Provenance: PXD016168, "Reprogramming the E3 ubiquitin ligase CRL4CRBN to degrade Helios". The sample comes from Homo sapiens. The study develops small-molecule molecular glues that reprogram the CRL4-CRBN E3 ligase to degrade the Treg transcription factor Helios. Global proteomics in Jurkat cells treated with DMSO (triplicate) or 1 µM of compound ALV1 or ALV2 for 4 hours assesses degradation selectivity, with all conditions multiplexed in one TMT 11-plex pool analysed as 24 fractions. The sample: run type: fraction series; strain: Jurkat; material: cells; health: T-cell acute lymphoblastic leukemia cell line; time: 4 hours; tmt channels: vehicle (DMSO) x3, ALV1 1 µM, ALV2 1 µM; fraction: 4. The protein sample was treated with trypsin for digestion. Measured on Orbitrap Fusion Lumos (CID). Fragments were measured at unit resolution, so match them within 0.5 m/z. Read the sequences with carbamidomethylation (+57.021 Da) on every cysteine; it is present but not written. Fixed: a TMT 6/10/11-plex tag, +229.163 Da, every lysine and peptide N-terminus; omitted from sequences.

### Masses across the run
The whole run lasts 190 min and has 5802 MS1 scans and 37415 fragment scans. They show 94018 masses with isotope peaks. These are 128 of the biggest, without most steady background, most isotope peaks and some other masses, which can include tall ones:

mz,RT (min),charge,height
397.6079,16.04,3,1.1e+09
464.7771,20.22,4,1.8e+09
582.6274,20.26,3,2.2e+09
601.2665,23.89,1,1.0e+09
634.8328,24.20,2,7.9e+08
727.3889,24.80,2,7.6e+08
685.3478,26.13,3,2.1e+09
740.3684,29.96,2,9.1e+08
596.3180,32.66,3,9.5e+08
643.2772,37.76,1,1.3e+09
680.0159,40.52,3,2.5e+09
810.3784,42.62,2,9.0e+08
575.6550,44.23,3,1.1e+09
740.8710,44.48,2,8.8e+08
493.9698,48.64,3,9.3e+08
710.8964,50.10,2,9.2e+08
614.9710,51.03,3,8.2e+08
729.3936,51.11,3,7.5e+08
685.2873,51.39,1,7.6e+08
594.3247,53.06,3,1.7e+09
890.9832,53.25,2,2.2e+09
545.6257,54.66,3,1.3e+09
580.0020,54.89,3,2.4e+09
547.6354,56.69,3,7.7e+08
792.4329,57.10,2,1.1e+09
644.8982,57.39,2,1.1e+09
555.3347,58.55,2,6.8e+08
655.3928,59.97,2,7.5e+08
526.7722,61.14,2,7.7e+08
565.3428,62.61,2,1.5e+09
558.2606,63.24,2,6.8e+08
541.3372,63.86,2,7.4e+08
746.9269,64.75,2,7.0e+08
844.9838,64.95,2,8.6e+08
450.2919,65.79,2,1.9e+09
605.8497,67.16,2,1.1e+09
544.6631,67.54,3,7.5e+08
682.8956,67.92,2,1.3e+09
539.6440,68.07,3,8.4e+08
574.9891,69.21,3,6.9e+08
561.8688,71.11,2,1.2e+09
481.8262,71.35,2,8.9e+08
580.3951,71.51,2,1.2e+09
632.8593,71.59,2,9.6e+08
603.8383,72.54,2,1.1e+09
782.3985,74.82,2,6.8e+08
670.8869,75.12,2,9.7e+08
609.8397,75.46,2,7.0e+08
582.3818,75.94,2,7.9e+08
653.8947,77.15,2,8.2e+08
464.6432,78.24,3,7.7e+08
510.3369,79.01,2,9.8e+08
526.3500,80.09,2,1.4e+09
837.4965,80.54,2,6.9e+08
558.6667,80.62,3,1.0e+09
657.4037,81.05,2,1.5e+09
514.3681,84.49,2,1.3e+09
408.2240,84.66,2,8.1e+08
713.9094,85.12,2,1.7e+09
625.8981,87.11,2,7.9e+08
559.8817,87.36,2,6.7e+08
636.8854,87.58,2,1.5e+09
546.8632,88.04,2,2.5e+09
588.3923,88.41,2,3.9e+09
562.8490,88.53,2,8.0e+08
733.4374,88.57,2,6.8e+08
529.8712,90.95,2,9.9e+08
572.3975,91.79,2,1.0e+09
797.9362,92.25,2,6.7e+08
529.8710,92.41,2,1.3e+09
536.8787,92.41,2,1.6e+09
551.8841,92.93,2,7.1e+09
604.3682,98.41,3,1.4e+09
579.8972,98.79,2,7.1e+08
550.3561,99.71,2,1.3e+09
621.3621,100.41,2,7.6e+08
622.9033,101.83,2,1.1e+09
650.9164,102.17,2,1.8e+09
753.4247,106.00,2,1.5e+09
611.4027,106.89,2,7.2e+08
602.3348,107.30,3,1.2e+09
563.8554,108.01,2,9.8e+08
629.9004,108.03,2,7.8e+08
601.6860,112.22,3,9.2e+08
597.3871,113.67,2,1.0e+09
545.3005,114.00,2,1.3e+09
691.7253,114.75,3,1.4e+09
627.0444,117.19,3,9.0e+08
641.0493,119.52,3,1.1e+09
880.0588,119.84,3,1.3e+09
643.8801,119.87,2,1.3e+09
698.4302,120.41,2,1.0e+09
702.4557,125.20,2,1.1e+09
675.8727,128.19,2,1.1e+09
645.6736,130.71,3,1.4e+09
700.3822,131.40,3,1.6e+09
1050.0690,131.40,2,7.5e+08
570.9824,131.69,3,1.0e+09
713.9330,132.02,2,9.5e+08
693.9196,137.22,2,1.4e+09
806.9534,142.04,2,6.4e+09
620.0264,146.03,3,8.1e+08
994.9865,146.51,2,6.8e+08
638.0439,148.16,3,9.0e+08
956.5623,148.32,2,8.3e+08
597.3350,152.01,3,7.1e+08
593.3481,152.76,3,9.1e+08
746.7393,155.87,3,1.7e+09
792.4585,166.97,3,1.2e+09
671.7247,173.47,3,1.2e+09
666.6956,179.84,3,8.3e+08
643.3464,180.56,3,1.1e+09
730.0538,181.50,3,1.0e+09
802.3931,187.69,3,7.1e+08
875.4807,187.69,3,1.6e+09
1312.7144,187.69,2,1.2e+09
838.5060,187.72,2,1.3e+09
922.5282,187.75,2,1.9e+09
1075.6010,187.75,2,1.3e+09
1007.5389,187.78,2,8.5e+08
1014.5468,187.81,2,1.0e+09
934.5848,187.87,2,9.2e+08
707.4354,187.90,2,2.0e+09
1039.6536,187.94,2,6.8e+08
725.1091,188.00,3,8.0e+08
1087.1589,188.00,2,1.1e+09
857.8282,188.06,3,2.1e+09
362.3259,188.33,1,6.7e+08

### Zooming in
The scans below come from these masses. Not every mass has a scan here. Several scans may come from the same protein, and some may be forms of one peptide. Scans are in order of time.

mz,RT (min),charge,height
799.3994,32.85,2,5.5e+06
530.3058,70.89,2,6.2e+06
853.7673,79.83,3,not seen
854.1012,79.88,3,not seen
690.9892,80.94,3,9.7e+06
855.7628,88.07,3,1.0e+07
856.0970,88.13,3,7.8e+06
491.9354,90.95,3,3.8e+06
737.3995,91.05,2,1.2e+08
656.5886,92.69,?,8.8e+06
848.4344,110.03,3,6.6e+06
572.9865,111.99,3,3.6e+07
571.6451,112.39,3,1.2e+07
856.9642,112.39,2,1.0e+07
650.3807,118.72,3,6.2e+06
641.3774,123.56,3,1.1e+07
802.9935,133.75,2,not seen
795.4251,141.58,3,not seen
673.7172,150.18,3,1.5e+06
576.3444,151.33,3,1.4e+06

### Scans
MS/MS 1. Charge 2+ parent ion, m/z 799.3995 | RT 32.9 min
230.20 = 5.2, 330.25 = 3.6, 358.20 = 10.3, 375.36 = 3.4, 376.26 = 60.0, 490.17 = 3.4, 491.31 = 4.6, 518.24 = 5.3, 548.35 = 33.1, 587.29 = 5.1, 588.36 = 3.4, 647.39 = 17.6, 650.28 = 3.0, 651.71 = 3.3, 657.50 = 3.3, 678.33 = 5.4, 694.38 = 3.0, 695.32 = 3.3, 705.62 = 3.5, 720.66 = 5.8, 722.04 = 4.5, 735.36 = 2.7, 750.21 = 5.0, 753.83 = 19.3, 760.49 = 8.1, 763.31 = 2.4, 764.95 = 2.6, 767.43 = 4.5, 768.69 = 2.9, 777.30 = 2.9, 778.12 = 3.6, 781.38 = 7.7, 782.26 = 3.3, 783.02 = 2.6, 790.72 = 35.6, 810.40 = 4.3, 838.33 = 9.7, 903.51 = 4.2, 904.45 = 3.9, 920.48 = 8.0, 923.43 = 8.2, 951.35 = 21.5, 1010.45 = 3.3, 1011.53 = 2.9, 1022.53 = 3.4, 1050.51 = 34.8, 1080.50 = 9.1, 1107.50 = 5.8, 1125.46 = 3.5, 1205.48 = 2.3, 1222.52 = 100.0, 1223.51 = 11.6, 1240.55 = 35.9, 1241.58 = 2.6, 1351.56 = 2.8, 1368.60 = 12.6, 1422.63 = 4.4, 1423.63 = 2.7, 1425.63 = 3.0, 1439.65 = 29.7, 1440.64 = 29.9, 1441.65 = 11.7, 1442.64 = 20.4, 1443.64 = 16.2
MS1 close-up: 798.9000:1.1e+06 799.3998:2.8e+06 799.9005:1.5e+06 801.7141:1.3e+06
Matched peaks: {"a1": 330.25, "b1": 358.20, "y1": 376.26, "a2": 490.17, "y2": 491.31, "b2": 518.24, "y3": 548.35, "y4": 647.39, "a3": 650.28, "b3": 678.33, "y5": 760.49, "precursor-H2O++": 790.72, "a4": 810.40, "b4": 838.33, "y6-NH3": 903.51, "y6": 920.48, "a5": 923.43, "b5": 951.35, "a6": 1022.53, "b6": 1050.51, "y7": 1080.50, "b7": 1107.50, "b8-NH3": 1205.48, "b8": 1222.52, "y8": 1240.55, "y8 iso1": 1241.58}
Hits:
#1 QCCCIVGDK 99%

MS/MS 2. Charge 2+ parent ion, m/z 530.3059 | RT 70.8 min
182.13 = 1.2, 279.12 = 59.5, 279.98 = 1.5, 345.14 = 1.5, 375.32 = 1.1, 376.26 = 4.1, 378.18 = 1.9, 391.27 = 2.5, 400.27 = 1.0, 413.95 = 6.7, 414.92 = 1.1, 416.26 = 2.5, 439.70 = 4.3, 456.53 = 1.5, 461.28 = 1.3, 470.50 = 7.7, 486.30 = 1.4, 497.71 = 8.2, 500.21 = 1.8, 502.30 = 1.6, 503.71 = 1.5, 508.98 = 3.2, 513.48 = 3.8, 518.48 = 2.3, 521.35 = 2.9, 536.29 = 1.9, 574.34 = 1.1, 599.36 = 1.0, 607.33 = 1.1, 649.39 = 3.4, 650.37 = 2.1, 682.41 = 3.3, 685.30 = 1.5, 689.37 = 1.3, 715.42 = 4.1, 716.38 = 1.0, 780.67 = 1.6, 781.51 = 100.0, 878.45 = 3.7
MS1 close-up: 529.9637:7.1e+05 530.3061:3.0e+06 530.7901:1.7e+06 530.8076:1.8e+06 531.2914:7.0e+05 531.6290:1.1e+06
Matched peaks: {"y2": 279.12, "precursor-H2O++": 521.35, "b5": 682.41, "b6": 781.51, "b7": 878.45}
Hits:
#1 GQAPVVPY 98%

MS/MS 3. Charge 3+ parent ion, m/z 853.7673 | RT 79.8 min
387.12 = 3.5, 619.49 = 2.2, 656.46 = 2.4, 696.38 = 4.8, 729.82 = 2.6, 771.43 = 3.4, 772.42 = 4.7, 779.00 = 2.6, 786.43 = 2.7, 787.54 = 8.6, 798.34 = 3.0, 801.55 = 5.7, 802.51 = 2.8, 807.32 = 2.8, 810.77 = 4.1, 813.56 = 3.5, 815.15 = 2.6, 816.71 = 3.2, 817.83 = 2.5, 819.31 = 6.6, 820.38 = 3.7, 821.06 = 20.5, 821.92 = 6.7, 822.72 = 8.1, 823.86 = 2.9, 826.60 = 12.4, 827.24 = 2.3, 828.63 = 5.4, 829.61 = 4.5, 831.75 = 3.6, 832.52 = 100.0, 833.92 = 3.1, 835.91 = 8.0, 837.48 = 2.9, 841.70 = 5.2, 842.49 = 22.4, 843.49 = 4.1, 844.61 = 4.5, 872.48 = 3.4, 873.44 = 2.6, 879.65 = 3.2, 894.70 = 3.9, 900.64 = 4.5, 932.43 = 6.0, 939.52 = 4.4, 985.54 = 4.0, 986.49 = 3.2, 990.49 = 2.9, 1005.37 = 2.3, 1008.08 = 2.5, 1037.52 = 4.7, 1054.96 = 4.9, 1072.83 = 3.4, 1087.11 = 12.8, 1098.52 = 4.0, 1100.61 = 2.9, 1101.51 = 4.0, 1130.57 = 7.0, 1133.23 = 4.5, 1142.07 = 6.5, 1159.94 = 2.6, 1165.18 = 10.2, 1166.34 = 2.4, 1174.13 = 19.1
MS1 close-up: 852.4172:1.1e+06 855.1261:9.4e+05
Matched peaks: {"y4": 387.12, "y7": 696.38, "b4": 772.42, "b5-NH3": 826.60, "y9": 939.52, "b6": 990.49, "y19++": 1008.08, "b17++": 1087.11, "b19-H2O++": 1165.18, "b19++": 1174.13}
Hits:
#1 WELNAM[+15.9949]TTNSNISRPIVSSHG 99%

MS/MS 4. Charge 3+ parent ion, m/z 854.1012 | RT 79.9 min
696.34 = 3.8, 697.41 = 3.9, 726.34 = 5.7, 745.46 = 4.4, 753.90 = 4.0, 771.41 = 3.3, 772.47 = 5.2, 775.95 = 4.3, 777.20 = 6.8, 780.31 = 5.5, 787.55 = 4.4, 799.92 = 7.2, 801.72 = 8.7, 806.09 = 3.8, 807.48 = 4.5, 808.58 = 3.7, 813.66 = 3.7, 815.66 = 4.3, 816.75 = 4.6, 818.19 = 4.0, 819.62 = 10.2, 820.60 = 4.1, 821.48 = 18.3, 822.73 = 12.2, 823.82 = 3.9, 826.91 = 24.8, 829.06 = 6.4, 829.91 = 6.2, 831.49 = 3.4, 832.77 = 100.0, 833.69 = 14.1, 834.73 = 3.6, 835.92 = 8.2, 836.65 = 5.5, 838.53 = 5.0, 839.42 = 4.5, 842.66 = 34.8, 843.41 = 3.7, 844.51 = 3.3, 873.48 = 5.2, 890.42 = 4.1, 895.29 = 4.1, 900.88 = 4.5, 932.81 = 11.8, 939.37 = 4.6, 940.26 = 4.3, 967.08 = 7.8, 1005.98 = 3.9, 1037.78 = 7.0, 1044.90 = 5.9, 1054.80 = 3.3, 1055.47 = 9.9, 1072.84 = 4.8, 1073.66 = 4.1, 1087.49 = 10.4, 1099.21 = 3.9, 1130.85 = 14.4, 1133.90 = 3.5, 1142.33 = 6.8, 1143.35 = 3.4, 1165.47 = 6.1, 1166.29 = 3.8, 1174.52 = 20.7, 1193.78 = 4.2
Matched peaks: {"y7": 696.34, "b4": 772.47, "b5": 843.41, "b14++": 932.81, "b17++": 1087.49, "b18++": 1130.85, "b8-H2O or b19++": 1174.52}
Hits:
#1 WELNAM[+15.9949]TTNSNISRPIVSSHG via the M+1 peak 98%

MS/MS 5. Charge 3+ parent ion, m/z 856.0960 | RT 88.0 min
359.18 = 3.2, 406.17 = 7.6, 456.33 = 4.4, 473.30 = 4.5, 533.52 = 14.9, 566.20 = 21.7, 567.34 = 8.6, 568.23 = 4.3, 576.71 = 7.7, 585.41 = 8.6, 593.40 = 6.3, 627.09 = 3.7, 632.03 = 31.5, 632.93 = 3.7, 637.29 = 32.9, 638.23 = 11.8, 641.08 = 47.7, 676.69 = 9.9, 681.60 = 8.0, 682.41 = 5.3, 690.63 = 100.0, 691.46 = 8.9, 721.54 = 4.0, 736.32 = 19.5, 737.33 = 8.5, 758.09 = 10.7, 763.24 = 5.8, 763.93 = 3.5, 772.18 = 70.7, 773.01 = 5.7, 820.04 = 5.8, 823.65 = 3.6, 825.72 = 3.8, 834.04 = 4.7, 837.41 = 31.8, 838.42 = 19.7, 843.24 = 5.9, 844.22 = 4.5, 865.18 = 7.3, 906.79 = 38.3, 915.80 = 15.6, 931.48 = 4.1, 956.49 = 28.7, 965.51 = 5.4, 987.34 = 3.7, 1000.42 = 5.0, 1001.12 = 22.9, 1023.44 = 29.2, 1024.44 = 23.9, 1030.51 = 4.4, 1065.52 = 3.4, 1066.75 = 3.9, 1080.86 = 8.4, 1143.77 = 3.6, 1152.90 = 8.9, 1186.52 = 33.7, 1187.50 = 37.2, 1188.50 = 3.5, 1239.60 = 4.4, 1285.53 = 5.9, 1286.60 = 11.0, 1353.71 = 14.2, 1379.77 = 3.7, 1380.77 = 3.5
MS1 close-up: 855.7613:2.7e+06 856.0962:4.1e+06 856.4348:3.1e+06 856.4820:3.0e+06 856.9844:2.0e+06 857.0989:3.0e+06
Matched peaks: {"y4": 406.17, "b2": 456.33, "b7++": 533.52, "y5": 566.20, "y5 iso1": 567.34, "b3": 593.40, "y6": 637.29, "y6 iso1": 638.23, "b9++": 641.08, "b10++": 690.63, "b4": 721.54, "y7": 736.32, "y7 iso1": 737.33, "b11++": 772.18, "y8": 837.41, "y8 iso1": 838.42, "b12++": 865.18, "b13++": 915.80, "b14-NH3++ or b14-H2O++": 956.49, "y9": 1023.44, "y9 iso1": 1024.44, "b7": 1065.52, "b16++": 1080.86, "b18++": 1152.90, "y10": 1186.52, "y11": 1285.53, "b10": 1379.77, "b10 iso1": 1380.77}
Hits:
#1 ILHQTQDSQVYWTVACGSSR via the M+1 peak 95%

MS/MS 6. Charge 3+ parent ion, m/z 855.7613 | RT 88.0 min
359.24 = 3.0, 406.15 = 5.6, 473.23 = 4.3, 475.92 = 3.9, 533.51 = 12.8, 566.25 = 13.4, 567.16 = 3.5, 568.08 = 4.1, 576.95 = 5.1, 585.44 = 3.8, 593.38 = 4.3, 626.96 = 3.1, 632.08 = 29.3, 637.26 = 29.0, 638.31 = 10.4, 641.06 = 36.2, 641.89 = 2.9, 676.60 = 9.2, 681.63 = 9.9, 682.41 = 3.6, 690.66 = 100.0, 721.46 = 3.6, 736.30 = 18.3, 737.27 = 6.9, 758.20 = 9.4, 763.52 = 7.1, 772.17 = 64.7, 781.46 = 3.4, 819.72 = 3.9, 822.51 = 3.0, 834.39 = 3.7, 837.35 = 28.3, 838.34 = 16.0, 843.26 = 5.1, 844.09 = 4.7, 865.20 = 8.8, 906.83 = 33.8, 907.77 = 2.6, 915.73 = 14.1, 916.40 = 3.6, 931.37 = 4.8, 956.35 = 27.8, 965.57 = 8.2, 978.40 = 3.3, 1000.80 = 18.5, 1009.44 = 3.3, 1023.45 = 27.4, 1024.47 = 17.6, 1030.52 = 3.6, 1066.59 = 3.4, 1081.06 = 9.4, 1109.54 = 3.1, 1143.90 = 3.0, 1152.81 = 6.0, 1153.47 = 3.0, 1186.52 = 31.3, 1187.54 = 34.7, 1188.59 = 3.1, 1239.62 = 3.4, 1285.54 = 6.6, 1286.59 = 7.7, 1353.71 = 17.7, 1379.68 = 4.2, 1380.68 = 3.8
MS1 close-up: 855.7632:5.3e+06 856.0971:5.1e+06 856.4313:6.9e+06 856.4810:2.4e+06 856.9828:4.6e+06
Matched peaks: {"y4": 406.15, "b6++": 475.92, "b7++": 533.51, "y5": 566.25, "y5 iso1": 567.16, "b8++": 576.95, "b3": 593.38, "y6": 637.26, "y6 iso1": 638.31, "b9++": 641.06, "b10-H2O++": 681.63, "b10++": 690.66, "b4": 721.46, "y7": 736.30, "y7 iso1": 737.27, "b11++": 772.17, "b5": 822.51, "y8": 837.35, "y8 iso1": 838.34, "b12++": 865.20, "b13-H2O++ or b13-NH3++": 906.83, "b13++": 915.73, "b15++": 1000.80, "y9": 1023.45, "y9 iso1": 1024.47, "y10": 1186.52, "b19-H2O++ or b19-NH3++": 1187.54, "y11": 1285.54, "b10": 1379.68, "b10 iso1": 1380.68}
Hits:
#1 ILHQTQDSQVYWTVACGSSR 99%

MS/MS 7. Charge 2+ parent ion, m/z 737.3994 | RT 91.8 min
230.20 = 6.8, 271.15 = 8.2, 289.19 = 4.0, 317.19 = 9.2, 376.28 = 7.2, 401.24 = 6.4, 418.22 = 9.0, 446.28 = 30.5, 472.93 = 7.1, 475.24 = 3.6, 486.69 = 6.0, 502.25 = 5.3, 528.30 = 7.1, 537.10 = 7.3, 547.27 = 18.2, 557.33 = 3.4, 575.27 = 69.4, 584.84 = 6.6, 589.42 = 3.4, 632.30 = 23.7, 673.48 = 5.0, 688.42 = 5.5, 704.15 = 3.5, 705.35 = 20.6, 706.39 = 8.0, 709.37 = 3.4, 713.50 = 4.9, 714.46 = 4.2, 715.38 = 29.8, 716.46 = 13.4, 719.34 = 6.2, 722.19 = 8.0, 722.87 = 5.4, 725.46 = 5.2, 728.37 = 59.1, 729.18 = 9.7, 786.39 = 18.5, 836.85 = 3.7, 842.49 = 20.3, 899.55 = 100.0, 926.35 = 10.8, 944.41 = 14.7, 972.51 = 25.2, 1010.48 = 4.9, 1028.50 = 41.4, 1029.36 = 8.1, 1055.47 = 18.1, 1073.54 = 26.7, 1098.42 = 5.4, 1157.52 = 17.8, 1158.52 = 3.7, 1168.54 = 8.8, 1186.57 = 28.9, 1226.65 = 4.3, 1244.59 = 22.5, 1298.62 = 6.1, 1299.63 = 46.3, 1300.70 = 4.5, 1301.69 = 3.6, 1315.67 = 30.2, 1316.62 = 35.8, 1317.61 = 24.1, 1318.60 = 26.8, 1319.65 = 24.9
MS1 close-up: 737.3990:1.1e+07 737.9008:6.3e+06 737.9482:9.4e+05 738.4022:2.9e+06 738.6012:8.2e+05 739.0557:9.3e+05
Matched peaks: {"y2-NH3": 271.15, "a1": 289.19, "b1": 317.19, "y3": 401.24, "a2": 418.22, "b2": 446.28, "y4": 502.25, "a3": 547.27, "b3-H2O": 557.33, "b3": 575.27, "b4": 632.30, "y5": 688.42, "precursor-H2O++": 728.37, "b6": 786.39, "y7": 842.49, "y8": 899.55, "b7": 972.51, "y9-H2O": 1010.48, "y9": 1028.50, "y9 iso1": 1029.36, "b8-H2O": 1055.47, "b8": 1073.54, "y10": 1157.52, "y10 iso1": 1158.52, "b9-H2O": 1168.54, "b9": 1186.57, "b10": 1299.63, "b10 iso1": 1300.70}
Hits:
#1 SEEGPGWTILR 99%

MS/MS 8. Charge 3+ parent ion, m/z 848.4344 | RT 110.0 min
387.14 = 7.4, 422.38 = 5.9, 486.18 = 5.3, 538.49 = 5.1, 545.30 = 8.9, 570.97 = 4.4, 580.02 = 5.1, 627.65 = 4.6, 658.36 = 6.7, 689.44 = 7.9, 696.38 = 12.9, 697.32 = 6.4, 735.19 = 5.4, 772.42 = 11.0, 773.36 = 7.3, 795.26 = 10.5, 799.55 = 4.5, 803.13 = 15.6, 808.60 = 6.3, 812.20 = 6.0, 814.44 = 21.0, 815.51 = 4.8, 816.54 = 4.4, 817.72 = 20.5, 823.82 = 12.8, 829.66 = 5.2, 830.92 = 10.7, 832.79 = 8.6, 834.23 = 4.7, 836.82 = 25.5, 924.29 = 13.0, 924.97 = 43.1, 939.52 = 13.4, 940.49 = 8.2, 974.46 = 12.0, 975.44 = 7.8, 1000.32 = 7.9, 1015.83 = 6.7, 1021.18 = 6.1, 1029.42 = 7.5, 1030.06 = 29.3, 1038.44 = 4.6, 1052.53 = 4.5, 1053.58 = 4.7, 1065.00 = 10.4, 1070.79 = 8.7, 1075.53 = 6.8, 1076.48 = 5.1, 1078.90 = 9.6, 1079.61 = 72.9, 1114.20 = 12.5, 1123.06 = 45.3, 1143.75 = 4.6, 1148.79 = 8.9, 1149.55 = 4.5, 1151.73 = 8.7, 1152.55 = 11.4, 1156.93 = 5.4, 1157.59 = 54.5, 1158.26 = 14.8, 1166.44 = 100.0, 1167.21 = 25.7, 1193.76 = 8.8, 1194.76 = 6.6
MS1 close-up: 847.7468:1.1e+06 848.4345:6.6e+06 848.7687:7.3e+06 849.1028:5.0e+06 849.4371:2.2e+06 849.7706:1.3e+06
Relative to scan 3, this peptide measures about 16.00 Da lighter. Shared peaks include that scan's b4, y4, y7 and y9. Shifted by that mass, divided by the ion's charge: that scan's b6 to 974.46, b17++ to 1078.90, b19++ to 1166.44.
Matched peaks: {"y4": 387.14, "y5": 486.18, "b2": 545.30, "b3": 658.36, "b10++": 689.44, "y7": 696.38, "y7 iso1": 697.32, "b4": 772.42, "b12++": 803.13, "b14++": 924.29, "y9": 939.52, "y9 iso1": 940.49, "b6": 974.46, "b6 iso1": 975.44, "y10": 1052.53, "y20++": 1065.00, "b7": 1075.53, "b7 iso1": 1076.48, "b17++": 1078.90, "b18++": 1123.06, "b19-H2O++ or b19-NH3++": 1157.59, "b19++": 1166.44}
Hits:
#1 WELNAMTTNSNISRPIVSSHG 99%

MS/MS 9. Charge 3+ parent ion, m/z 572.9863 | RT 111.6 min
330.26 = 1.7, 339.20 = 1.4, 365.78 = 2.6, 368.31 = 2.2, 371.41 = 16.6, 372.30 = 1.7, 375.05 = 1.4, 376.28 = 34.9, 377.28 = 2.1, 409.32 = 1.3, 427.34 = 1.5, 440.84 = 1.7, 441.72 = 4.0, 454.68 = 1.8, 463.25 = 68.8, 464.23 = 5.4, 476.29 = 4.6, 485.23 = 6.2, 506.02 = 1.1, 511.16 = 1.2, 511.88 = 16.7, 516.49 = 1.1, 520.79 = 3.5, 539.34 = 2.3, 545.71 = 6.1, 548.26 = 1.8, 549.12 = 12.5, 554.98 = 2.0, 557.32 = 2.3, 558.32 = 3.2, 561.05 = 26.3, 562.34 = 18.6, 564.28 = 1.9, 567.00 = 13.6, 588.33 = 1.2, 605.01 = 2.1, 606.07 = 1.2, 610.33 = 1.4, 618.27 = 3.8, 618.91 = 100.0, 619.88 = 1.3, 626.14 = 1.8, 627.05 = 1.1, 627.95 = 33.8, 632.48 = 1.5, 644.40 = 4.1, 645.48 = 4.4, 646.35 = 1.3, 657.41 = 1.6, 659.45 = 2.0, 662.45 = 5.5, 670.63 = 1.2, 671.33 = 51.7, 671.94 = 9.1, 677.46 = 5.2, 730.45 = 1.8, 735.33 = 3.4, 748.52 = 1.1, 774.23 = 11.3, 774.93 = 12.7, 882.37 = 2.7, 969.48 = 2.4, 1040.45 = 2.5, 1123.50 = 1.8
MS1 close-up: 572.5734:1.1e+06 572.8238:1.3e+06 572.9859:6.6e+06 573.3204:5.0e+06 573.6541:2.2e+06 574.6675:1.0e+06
Matched peaks: {"y5-H2O++": 365.78, "y1": 376.28, "y1 iso1": 377.28, "b5++": 441.72, "y2": 463.25, "y2 iso1": 464.23, "b6-H2O++": 476.29, "b6++": 485.23, "b7-H2O++": 511.88, "b7++": 520.79, "y3-H2O": 558.32, "b8-H2O++": 562.34, "precursor-H2O+++": 567.00, "b9-H2O++": 618.91, "b9++": 627.95, "b10-H2O++": 662.45, "b10++": 671.33, "y4": 677.46, "b4": 735.33, "b5": 882.37, "b6": 969.48, "b7": 1040.45}
Hits:
#1 QVMM[+15.9949]FSATLSK 75%
#2 QVM[+15.9949]MFSATLSK 20%
Too few site-determining ions to place the modification firmly.

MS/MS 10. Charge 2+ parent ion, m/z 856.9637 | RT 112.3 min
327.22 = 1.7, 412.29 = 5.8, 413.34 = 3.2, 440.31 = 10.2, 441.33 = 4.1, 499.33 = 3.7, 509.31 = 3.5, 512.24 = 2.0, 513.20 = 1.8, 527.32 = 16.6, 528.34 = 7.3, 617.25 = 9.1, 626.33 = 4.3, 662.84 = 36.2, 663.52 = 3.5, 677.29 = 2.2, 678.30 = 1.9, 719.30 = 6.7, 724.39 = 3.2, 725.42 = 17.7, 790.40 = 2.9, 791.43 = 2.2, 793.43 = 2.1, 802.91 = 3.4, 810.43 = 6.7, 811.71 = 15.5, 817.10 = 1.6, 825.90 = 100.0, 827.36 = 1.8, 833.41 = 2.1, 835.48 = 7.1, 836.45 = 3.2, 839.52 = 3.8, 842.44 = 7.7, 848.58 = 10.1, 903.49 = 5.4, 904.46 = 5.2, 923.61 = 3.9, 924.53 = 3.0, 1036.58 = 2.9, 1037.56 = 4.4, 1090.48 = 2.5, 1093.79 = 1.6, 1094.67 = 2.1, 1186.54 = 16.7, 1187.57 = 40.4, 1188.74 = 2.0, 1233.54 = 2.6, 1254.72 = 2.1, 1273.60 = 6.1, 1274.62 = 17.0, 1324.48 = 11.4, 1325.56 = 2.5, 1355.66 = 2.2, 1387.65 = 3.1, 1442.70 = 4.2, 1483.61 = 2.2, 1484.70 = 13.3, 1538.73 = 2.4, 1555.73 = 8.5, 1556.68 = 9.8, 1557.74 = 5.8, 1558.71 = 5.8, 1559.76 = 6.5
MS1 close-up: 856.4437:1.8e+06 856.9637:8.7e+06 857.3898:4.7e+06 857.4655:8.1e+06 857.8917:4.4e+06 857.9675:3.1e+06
Matched peaks: {"b1": 327.22, "a2": 412.29, "b2": 440.31, "b2 iso1": 441.33, "a3": 499.33, "b3-H2O": 509.31, "b3": 527.32, "b3 iso1": 528.34, "b5-H2O": 663.52, "y6": 677.29, "y7": 790.40, "b6-NH3": 793.43, "b6": 810.43, "y8": 903.49, "b7": 923.61, "b8": 1036.58, "y11": 1186.54, "y12": 1273.60, "b13": 1538.73}
Hits:
#1 PLSPGEILGCTSPR 99%

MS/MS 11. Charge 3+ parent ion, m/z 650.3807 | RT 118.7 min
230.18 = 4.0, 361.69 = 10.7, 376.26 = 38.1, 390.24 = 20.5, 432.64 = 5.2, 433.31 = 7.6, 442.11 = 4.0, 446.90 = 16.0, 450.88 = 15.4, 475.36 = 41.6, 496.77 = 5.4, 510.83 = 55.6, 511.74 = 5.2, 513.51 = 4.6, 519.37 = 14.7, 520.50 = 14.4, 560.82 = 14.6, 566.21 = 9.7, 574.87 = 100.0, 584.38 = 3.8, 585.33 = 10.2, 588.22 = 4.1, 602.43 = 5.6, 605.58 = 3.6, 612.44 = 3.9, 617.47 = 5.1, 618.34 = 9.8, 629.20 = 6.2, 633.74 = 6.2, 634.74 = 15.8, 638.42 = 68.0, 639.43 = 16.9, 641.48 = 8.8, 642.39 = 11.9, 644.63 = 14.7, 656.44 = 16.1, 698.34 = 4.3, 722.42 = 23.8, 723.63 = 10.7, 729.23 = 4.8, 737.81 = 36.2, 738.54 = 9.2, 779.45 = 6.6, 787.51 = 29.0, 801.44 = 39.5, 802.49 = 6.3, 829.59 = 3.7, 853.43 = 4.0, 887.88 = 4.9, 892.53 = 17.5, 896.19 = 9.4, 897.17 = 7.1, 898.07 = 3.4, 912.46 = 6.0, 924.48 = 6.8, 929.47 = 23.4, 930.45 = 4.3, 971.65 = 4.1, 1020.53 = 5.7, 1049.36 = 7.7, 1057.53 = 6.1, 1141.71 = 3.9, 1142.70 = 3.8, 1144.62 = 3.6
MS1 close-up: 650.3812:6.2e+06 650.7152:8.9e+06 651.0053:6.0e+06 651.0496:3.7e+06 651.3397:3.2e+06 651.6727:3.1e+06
Matched peaks: {"b4++": 361.69, "y1": 376.26, "b5++": 390.24, "b6++": 446.90, "y2": 475.36, "b7++": 510.83, "b8++": 574.87, "b3": 585.33, "y3": 638.42, "y3 iso1": 639.43, "precursor-H2O+++": 644.63, "b9++": 656.44, "b4": 722.42, "b10++": 737.81, "b5": 779.45, "b11++": 787.51, "y4": 801.44, "y4 iso1": 802.49, "b6": 892.53, "y5-NH3": 912.46, "y5": 929.47, "y5 iso1": 930.45, "b7": 1020.53, "y6": 1057.53}
Hits:
#1 LT[+27.9949]LHGLQQYYVK 85%

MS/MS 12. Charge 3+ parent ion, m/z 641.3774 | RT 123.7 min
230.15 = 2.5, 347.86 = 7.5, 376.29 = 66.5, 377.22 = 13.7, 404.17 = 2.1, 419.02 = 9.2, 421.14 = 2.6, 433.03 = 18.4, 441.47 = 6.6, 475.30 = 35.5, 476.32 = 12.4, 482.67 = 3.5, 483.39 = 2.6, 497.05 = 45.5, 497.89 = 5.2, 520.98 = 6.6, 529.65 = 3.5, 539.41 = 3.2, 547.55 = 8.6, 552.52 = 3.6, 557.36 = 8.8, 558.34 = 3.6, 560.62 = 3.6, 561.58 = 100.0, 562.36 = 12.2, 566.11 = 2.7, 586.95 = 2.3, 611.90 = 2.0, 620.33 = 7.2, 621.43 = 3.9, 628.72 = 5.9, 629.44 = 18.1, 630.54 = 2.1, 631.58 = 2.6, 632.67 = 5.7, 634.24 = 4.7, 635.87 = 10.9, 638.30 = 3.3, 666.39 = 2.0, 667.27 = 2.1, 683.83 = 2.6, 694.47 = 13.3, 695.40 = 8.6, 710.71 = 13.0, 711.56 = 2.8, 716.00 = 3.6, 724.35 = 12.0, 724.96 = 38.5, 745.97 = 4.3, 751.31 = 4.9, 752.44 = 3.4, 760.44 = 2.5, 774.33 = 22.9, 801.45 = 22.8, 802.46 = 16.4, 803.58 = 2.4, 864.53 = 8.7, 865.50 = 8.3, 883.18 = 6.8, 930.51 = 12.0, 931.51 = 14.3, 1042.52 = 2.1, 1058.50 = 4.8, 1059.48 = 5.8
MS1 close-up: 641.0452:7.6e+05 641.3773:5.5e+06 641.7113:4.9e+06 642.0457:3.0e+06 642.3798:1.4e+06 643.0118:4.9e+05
Compared with scan 11, the neutral mass is about 27.01 Da lighter. Recurring here: scan 11's y1, y2, y3 and y4. Shifted by that mass, divided by the ion's charge: that scan's b4++ to 347.86, b6++ to 433.03, b7++ to 497.05, b8++ to 561.58, b10++ to 724.35.
Matched peaks: {"b4++": 347.86, "y1": 376.29, "y1 iso1": 377.22, "b6++": 433.03, "y2": 475.30, "y2 iso1": 476.32, "b7++": 497.05, "b3-H2O": 539.41, "b3": 557.36, "b3 iso1": 558.34, "b8++": 561.58, "y3": 638.30, "b4": 694.47, "b10++": 724.35, "b11++": 774.33, "y4": 801.45, "b6": 864.53, "y5": 930.51, "y6": 1058.50}
Hits:
#1 LTLHGLQQ[+0.9840]YYVK 95%

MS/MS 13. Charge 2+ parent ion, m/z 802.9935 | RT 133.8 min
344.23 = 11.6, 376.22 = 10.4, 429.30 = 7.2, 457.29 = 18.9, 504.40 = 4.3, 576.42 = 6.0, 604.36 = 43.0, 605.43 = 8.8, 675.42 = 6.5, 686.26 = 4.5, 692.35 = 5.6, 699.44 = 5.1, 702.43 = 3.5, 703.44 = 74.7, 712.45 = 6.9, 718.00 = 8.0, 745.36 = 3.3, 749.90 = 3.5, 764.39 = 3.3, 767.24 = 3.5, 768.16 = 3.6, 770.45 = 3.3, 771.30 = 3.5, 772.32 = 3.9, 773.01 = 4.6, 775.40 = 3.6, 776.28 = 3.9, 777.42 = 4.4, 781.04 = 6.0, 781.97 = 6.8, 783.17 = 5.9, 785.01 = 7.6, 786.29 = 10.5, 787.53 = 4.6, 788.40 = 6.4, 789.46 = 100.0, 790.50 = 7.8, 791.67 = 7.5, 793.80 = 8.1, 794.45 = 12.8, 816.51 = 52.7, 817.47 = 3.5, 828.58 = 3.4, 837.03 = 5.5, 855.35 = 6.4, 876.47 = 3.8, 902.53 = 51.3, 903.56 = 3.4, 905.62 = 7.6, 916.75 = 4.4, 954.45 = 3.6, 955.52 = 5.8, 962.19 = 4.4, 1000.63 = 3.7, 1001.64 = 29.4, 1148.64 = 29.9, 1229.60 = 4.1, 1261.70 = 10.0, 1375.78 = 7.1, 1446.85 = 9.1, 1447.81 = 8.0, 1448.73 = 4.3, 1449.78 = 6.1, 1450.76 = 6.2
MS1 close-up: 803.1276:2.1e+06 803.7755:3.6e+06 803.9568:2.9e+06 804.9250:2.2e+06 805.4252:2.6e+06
Matched peaks: {"b1": 344.23, "y1": 376.22, "a2": 429.30, "b2": 457.29, "y2": 504.40, "a3": 576.42, "b3": 604.36, "y4": 692.35, "b4": 703.44, "y5": 789.46, "y5 iso1": 790.50, "precursor-H2O++": 793.80, "b5": 816.51, "b5 iso1": 817.47, "y6": 902.53, "y6 iso1": 903.56, "b7": 1000.63, "y7": 1001.64, "y8": 1148.64, "b9": 1229.60, "y9": 1261.70}
Hits:
#1 NLFVLPSTQK 99%

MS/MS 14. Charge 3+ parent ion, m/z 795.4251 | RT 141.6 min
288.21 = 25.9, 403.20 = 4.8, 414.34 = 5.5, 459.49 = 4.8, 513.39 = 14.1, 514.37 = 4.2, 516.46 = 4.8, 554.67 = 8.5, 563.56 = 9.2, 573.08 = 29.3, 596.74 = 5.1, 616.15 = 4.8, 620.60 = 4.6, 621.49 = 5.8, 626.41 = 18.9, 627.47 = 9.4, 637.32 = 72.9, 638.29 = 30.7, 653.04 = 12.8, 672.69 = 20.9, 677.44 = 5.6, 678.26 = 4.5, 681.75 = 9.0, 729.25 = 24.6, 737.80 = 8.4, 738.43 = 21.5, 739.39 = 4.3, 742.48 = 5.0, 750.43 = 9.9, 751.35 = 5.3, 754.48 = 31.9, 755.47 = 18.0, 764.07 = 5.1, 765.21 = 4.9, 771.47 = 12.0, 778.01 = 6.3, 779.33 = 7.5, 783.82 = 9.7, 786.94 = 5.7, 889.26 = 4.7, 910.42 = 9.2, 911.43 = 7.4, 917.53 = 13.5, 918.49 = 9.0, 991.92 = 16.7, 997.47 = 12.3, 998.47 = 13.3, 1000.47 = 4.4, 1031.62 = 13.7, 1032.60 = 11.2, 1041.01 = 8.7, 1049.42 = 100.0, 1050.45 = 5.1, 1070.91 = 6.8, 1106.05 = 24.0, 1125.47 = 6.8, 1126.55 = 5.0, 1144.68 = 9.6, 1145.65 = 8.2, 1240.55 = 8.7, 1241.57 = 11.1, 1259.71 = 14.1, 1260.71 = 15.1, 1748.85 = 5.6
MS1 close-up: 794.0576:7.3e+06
Matched peaks: {"y2": 288.21, "y3": 403.20, "b2": 414.34, "b3": 513.39, "b3 iso1": 514.37, "y9++": 563.56, "b8++": 573.08, "b9-H2O++": 621.49, "b4": 626.41, "b4 iso1": 627.47, "y5": 637.32, "y5 iso1": 638.29, "y11++": 677.44, "b11++": 737.80, "y6": 750.43, "y6 iso1": 751.35, "b5": 754.48, "b5 iso1": 755.47, "y7": 910.42, "b6": 917.53, "b6 iso1": 918.49, "b15++": 991.92, "y8": 997.47, "b7": 1031.62, "b7 iso1": 1032.60, "b16++": 1049.42, "b17++": 1106.05, "y9": 1125.47, "y9 iso1": 1126.55, "b8": 1144.68, "b8 iso1": 1145.65, "y10": 1240.55, "b9": 1259.71}
Hits:
#1 LAVIQYNLDQSCLPHDIR 99%

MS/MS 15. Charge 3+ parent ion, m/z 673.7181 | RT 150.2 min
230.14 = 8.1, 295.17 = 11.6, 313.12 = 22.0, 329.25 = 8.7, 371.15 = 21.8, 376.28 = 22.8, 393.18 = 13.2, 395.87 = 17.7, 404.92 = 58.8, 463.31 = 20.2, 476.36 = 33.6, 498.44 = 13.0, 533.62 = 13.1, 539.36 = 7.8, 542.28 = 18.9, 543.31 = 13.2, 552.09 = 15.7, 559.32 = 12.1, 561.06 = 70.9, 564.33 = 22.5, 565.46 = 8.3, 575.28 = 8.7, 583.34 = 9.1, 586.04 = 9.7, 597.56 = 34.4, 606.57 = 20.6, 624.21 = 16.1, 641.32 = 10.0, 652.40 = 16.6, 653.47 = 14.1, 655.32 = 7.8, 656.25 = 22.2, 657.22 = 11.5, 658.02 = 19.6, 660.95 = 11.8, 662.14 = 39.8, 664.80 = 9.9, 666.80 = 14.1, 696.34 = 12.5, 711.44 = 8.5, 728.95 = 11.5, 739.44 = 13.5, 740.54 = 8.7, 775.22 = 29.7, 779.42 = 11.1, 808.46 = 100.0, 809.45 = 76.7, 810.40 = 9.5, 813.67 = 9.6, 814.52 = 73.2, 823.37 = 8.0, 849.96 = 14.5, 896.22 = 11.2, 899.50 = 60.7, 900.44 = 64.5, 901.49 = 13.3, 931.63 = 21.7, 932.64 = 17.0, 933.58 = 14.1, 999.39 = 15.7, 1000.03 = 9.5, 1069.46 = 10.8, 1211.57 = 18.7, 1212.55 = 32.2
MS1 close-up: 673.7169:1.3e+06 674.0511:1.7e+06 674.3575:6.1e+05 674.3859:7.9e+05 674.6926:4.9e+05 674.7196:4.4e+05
Matched peaks: {"b1": 329.25, "y1": 376.28, "y5++": 404.92, "y2": 463.31, "b3": 539.36, "b8++": 542.28, "y8++": 561.06, "y3": 564.33, "y3 iso1": 565.46, "b9-H2O++": 597.56, "b9++": 606.57, "y9++": 641.32, "b4": 652.40, "b10++": 655.32, "y4": 711.44, "b5": 739.44, "y5": 808.46, "b6": 899.50, "b9": 1211.57}
Hits:
#1 VPLLSCPSQPFTSK 99%

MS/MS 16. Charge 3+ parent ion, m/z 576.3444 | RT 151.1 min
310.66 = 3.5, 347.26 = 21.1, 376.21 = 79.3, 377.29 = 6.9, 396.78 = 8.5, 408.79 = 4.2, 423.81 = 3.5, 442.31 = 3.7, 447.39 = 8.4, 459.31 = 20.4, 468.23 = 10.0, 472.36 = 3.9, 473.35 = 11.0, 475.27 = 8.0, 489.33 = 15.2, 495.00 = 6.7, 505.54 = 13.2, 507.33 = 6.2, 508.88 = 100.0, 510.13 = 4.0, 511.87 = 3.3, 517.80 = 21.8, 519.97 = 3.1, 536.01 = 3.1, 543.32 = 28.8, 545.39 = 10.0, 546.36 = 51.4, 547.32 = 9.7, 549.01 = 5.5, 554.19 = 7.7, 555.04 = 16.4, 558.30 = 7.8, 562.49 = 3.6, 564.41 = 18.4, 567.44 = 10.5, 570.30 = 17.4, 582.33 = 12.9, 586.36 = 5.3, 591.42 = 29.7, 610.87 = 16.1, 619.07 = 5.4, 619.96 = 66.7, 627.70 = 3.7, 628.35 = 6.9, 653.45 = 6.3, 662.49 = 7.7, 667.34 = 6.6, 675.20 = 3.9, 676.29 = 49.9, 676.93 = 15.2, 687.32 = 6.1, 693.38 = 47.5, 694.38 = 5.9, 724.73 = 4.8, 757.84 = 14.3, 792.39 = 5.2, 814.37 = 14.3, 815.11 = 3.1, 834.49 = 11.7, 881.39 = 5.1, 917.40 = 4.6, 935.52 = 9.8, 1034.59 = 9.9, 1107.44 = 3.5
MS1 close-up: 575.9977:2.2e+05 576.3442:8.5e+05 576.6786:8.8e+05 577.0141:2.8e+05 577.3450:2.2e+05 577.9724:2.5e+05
Matched peaks: {"y4++": 347.26, "y1": 376.21, "y1 iso1": 377.29, "y5++": 396.78, "b6-H2O++": 408.79, "y6++": 447.39, "b7-H2O++": 459.31, "b7++": 468.23, "y2-NH3": 472.36, "y2": 489.33, "b8-H2O++": 508.88, "b8++": 517.80, "y3": 546.36, "y3 iso1": 547.32, "precursor-H2O+++": 570.30, "b9-H2O++": 582.33, "b4": 586.36, "b9++": 591.42, "b10-H2O++": 610.87, "b10++": 619.96, "b11-H2O++": 667.34, "b11++": 676.29, "b5": 687.32, "y4": 693.38, "y4 iso1": 694.38, "y5": 792.39, "b6": 834.49, "b7": 935.52, "b8": 1034.59}
Hits:
#1 LTAATFTVM[+15.9949]GLK 99%

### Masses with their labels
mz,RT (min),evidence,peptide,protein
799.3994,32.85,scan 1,QCCCIVGDK,KLHDC3
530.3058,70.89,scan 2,GQAPVVPY,KLHDC3
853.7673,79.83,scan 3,WELNAM[+15.9949]TTNSNISRPIVSSHG,KLHDC3
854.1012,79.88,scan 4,WELNAM[+15.9949]TTNSNISRPIVSSHG via the M+1 peak,KLHDC3
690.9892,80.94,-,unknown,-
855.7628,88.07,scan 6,ILHQTQDSQVYWTVACGSSR,TBC1D9B
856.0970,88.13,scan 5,ILHQTQDSQVYWTVACGSSR via the M+1 peak,TBC1D9B
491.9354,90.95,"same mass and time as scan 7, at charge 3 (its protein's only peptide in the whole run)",SEEGPGWTILR,RRP15 (rests on one peptide)
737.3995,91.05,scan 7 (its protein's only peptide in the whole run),SEEGPGWTILR,RRP15 (rests on one peptide)
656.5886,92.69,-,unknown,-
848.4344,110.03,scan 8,WELNAMTTNSNISRPIVSSHG,KLHDC3
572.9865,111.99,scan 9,QVMM[+15.9949]FSATLSK (site uncertain),DDX39B
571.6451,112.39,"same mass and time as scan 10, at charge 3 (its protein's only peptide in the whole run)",PLSPGEILGCTSPR,DPH1 (rests on one peptide)
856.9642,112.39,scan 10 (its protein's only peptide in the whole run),PLSPGEILGCTSPR,DPH1 (rests on one peptide)
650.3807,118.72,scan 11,LT[+27.9949]LHGLQQYYVK,DDX39B (or a close relative)
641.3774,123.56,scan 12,LTLHGLQQ[+0.9840]YYVK,DDX39B (or a close relative)
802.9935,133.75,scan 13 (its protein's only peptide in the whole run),NLFVLPSTQK,LAX1 (rests on one peptide)
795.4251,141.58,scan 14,LAVIQYNLDQSCLPHDIR,KLHDC3
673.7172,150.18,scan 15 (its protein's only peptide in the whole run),VPLLSCPSQPFTSK,EDEM2 (rests on one peptide)
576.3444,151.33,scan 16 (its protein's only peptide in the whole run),LTAATFTVM[+15.9949]GLK,SLC25A17 (rests on one peptide)

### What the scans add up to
- Scans 1, 2, 3, 4, 8 and 14: 4 peptides of Kelch domain-containing protein 3 (KLHDC3, Q9BQ90). These scans cover residues 68-75, 294-302 and 344-382 of its 382 residues.
- Scans 9, 11 and 12: 2 peptides of Spliceosome RNA helicase DDX39B (DDX39B, Q13838). These scans cover residues 223-233 and 257-268 of its 428 residues. 1 of the peptides could also come from a close relative.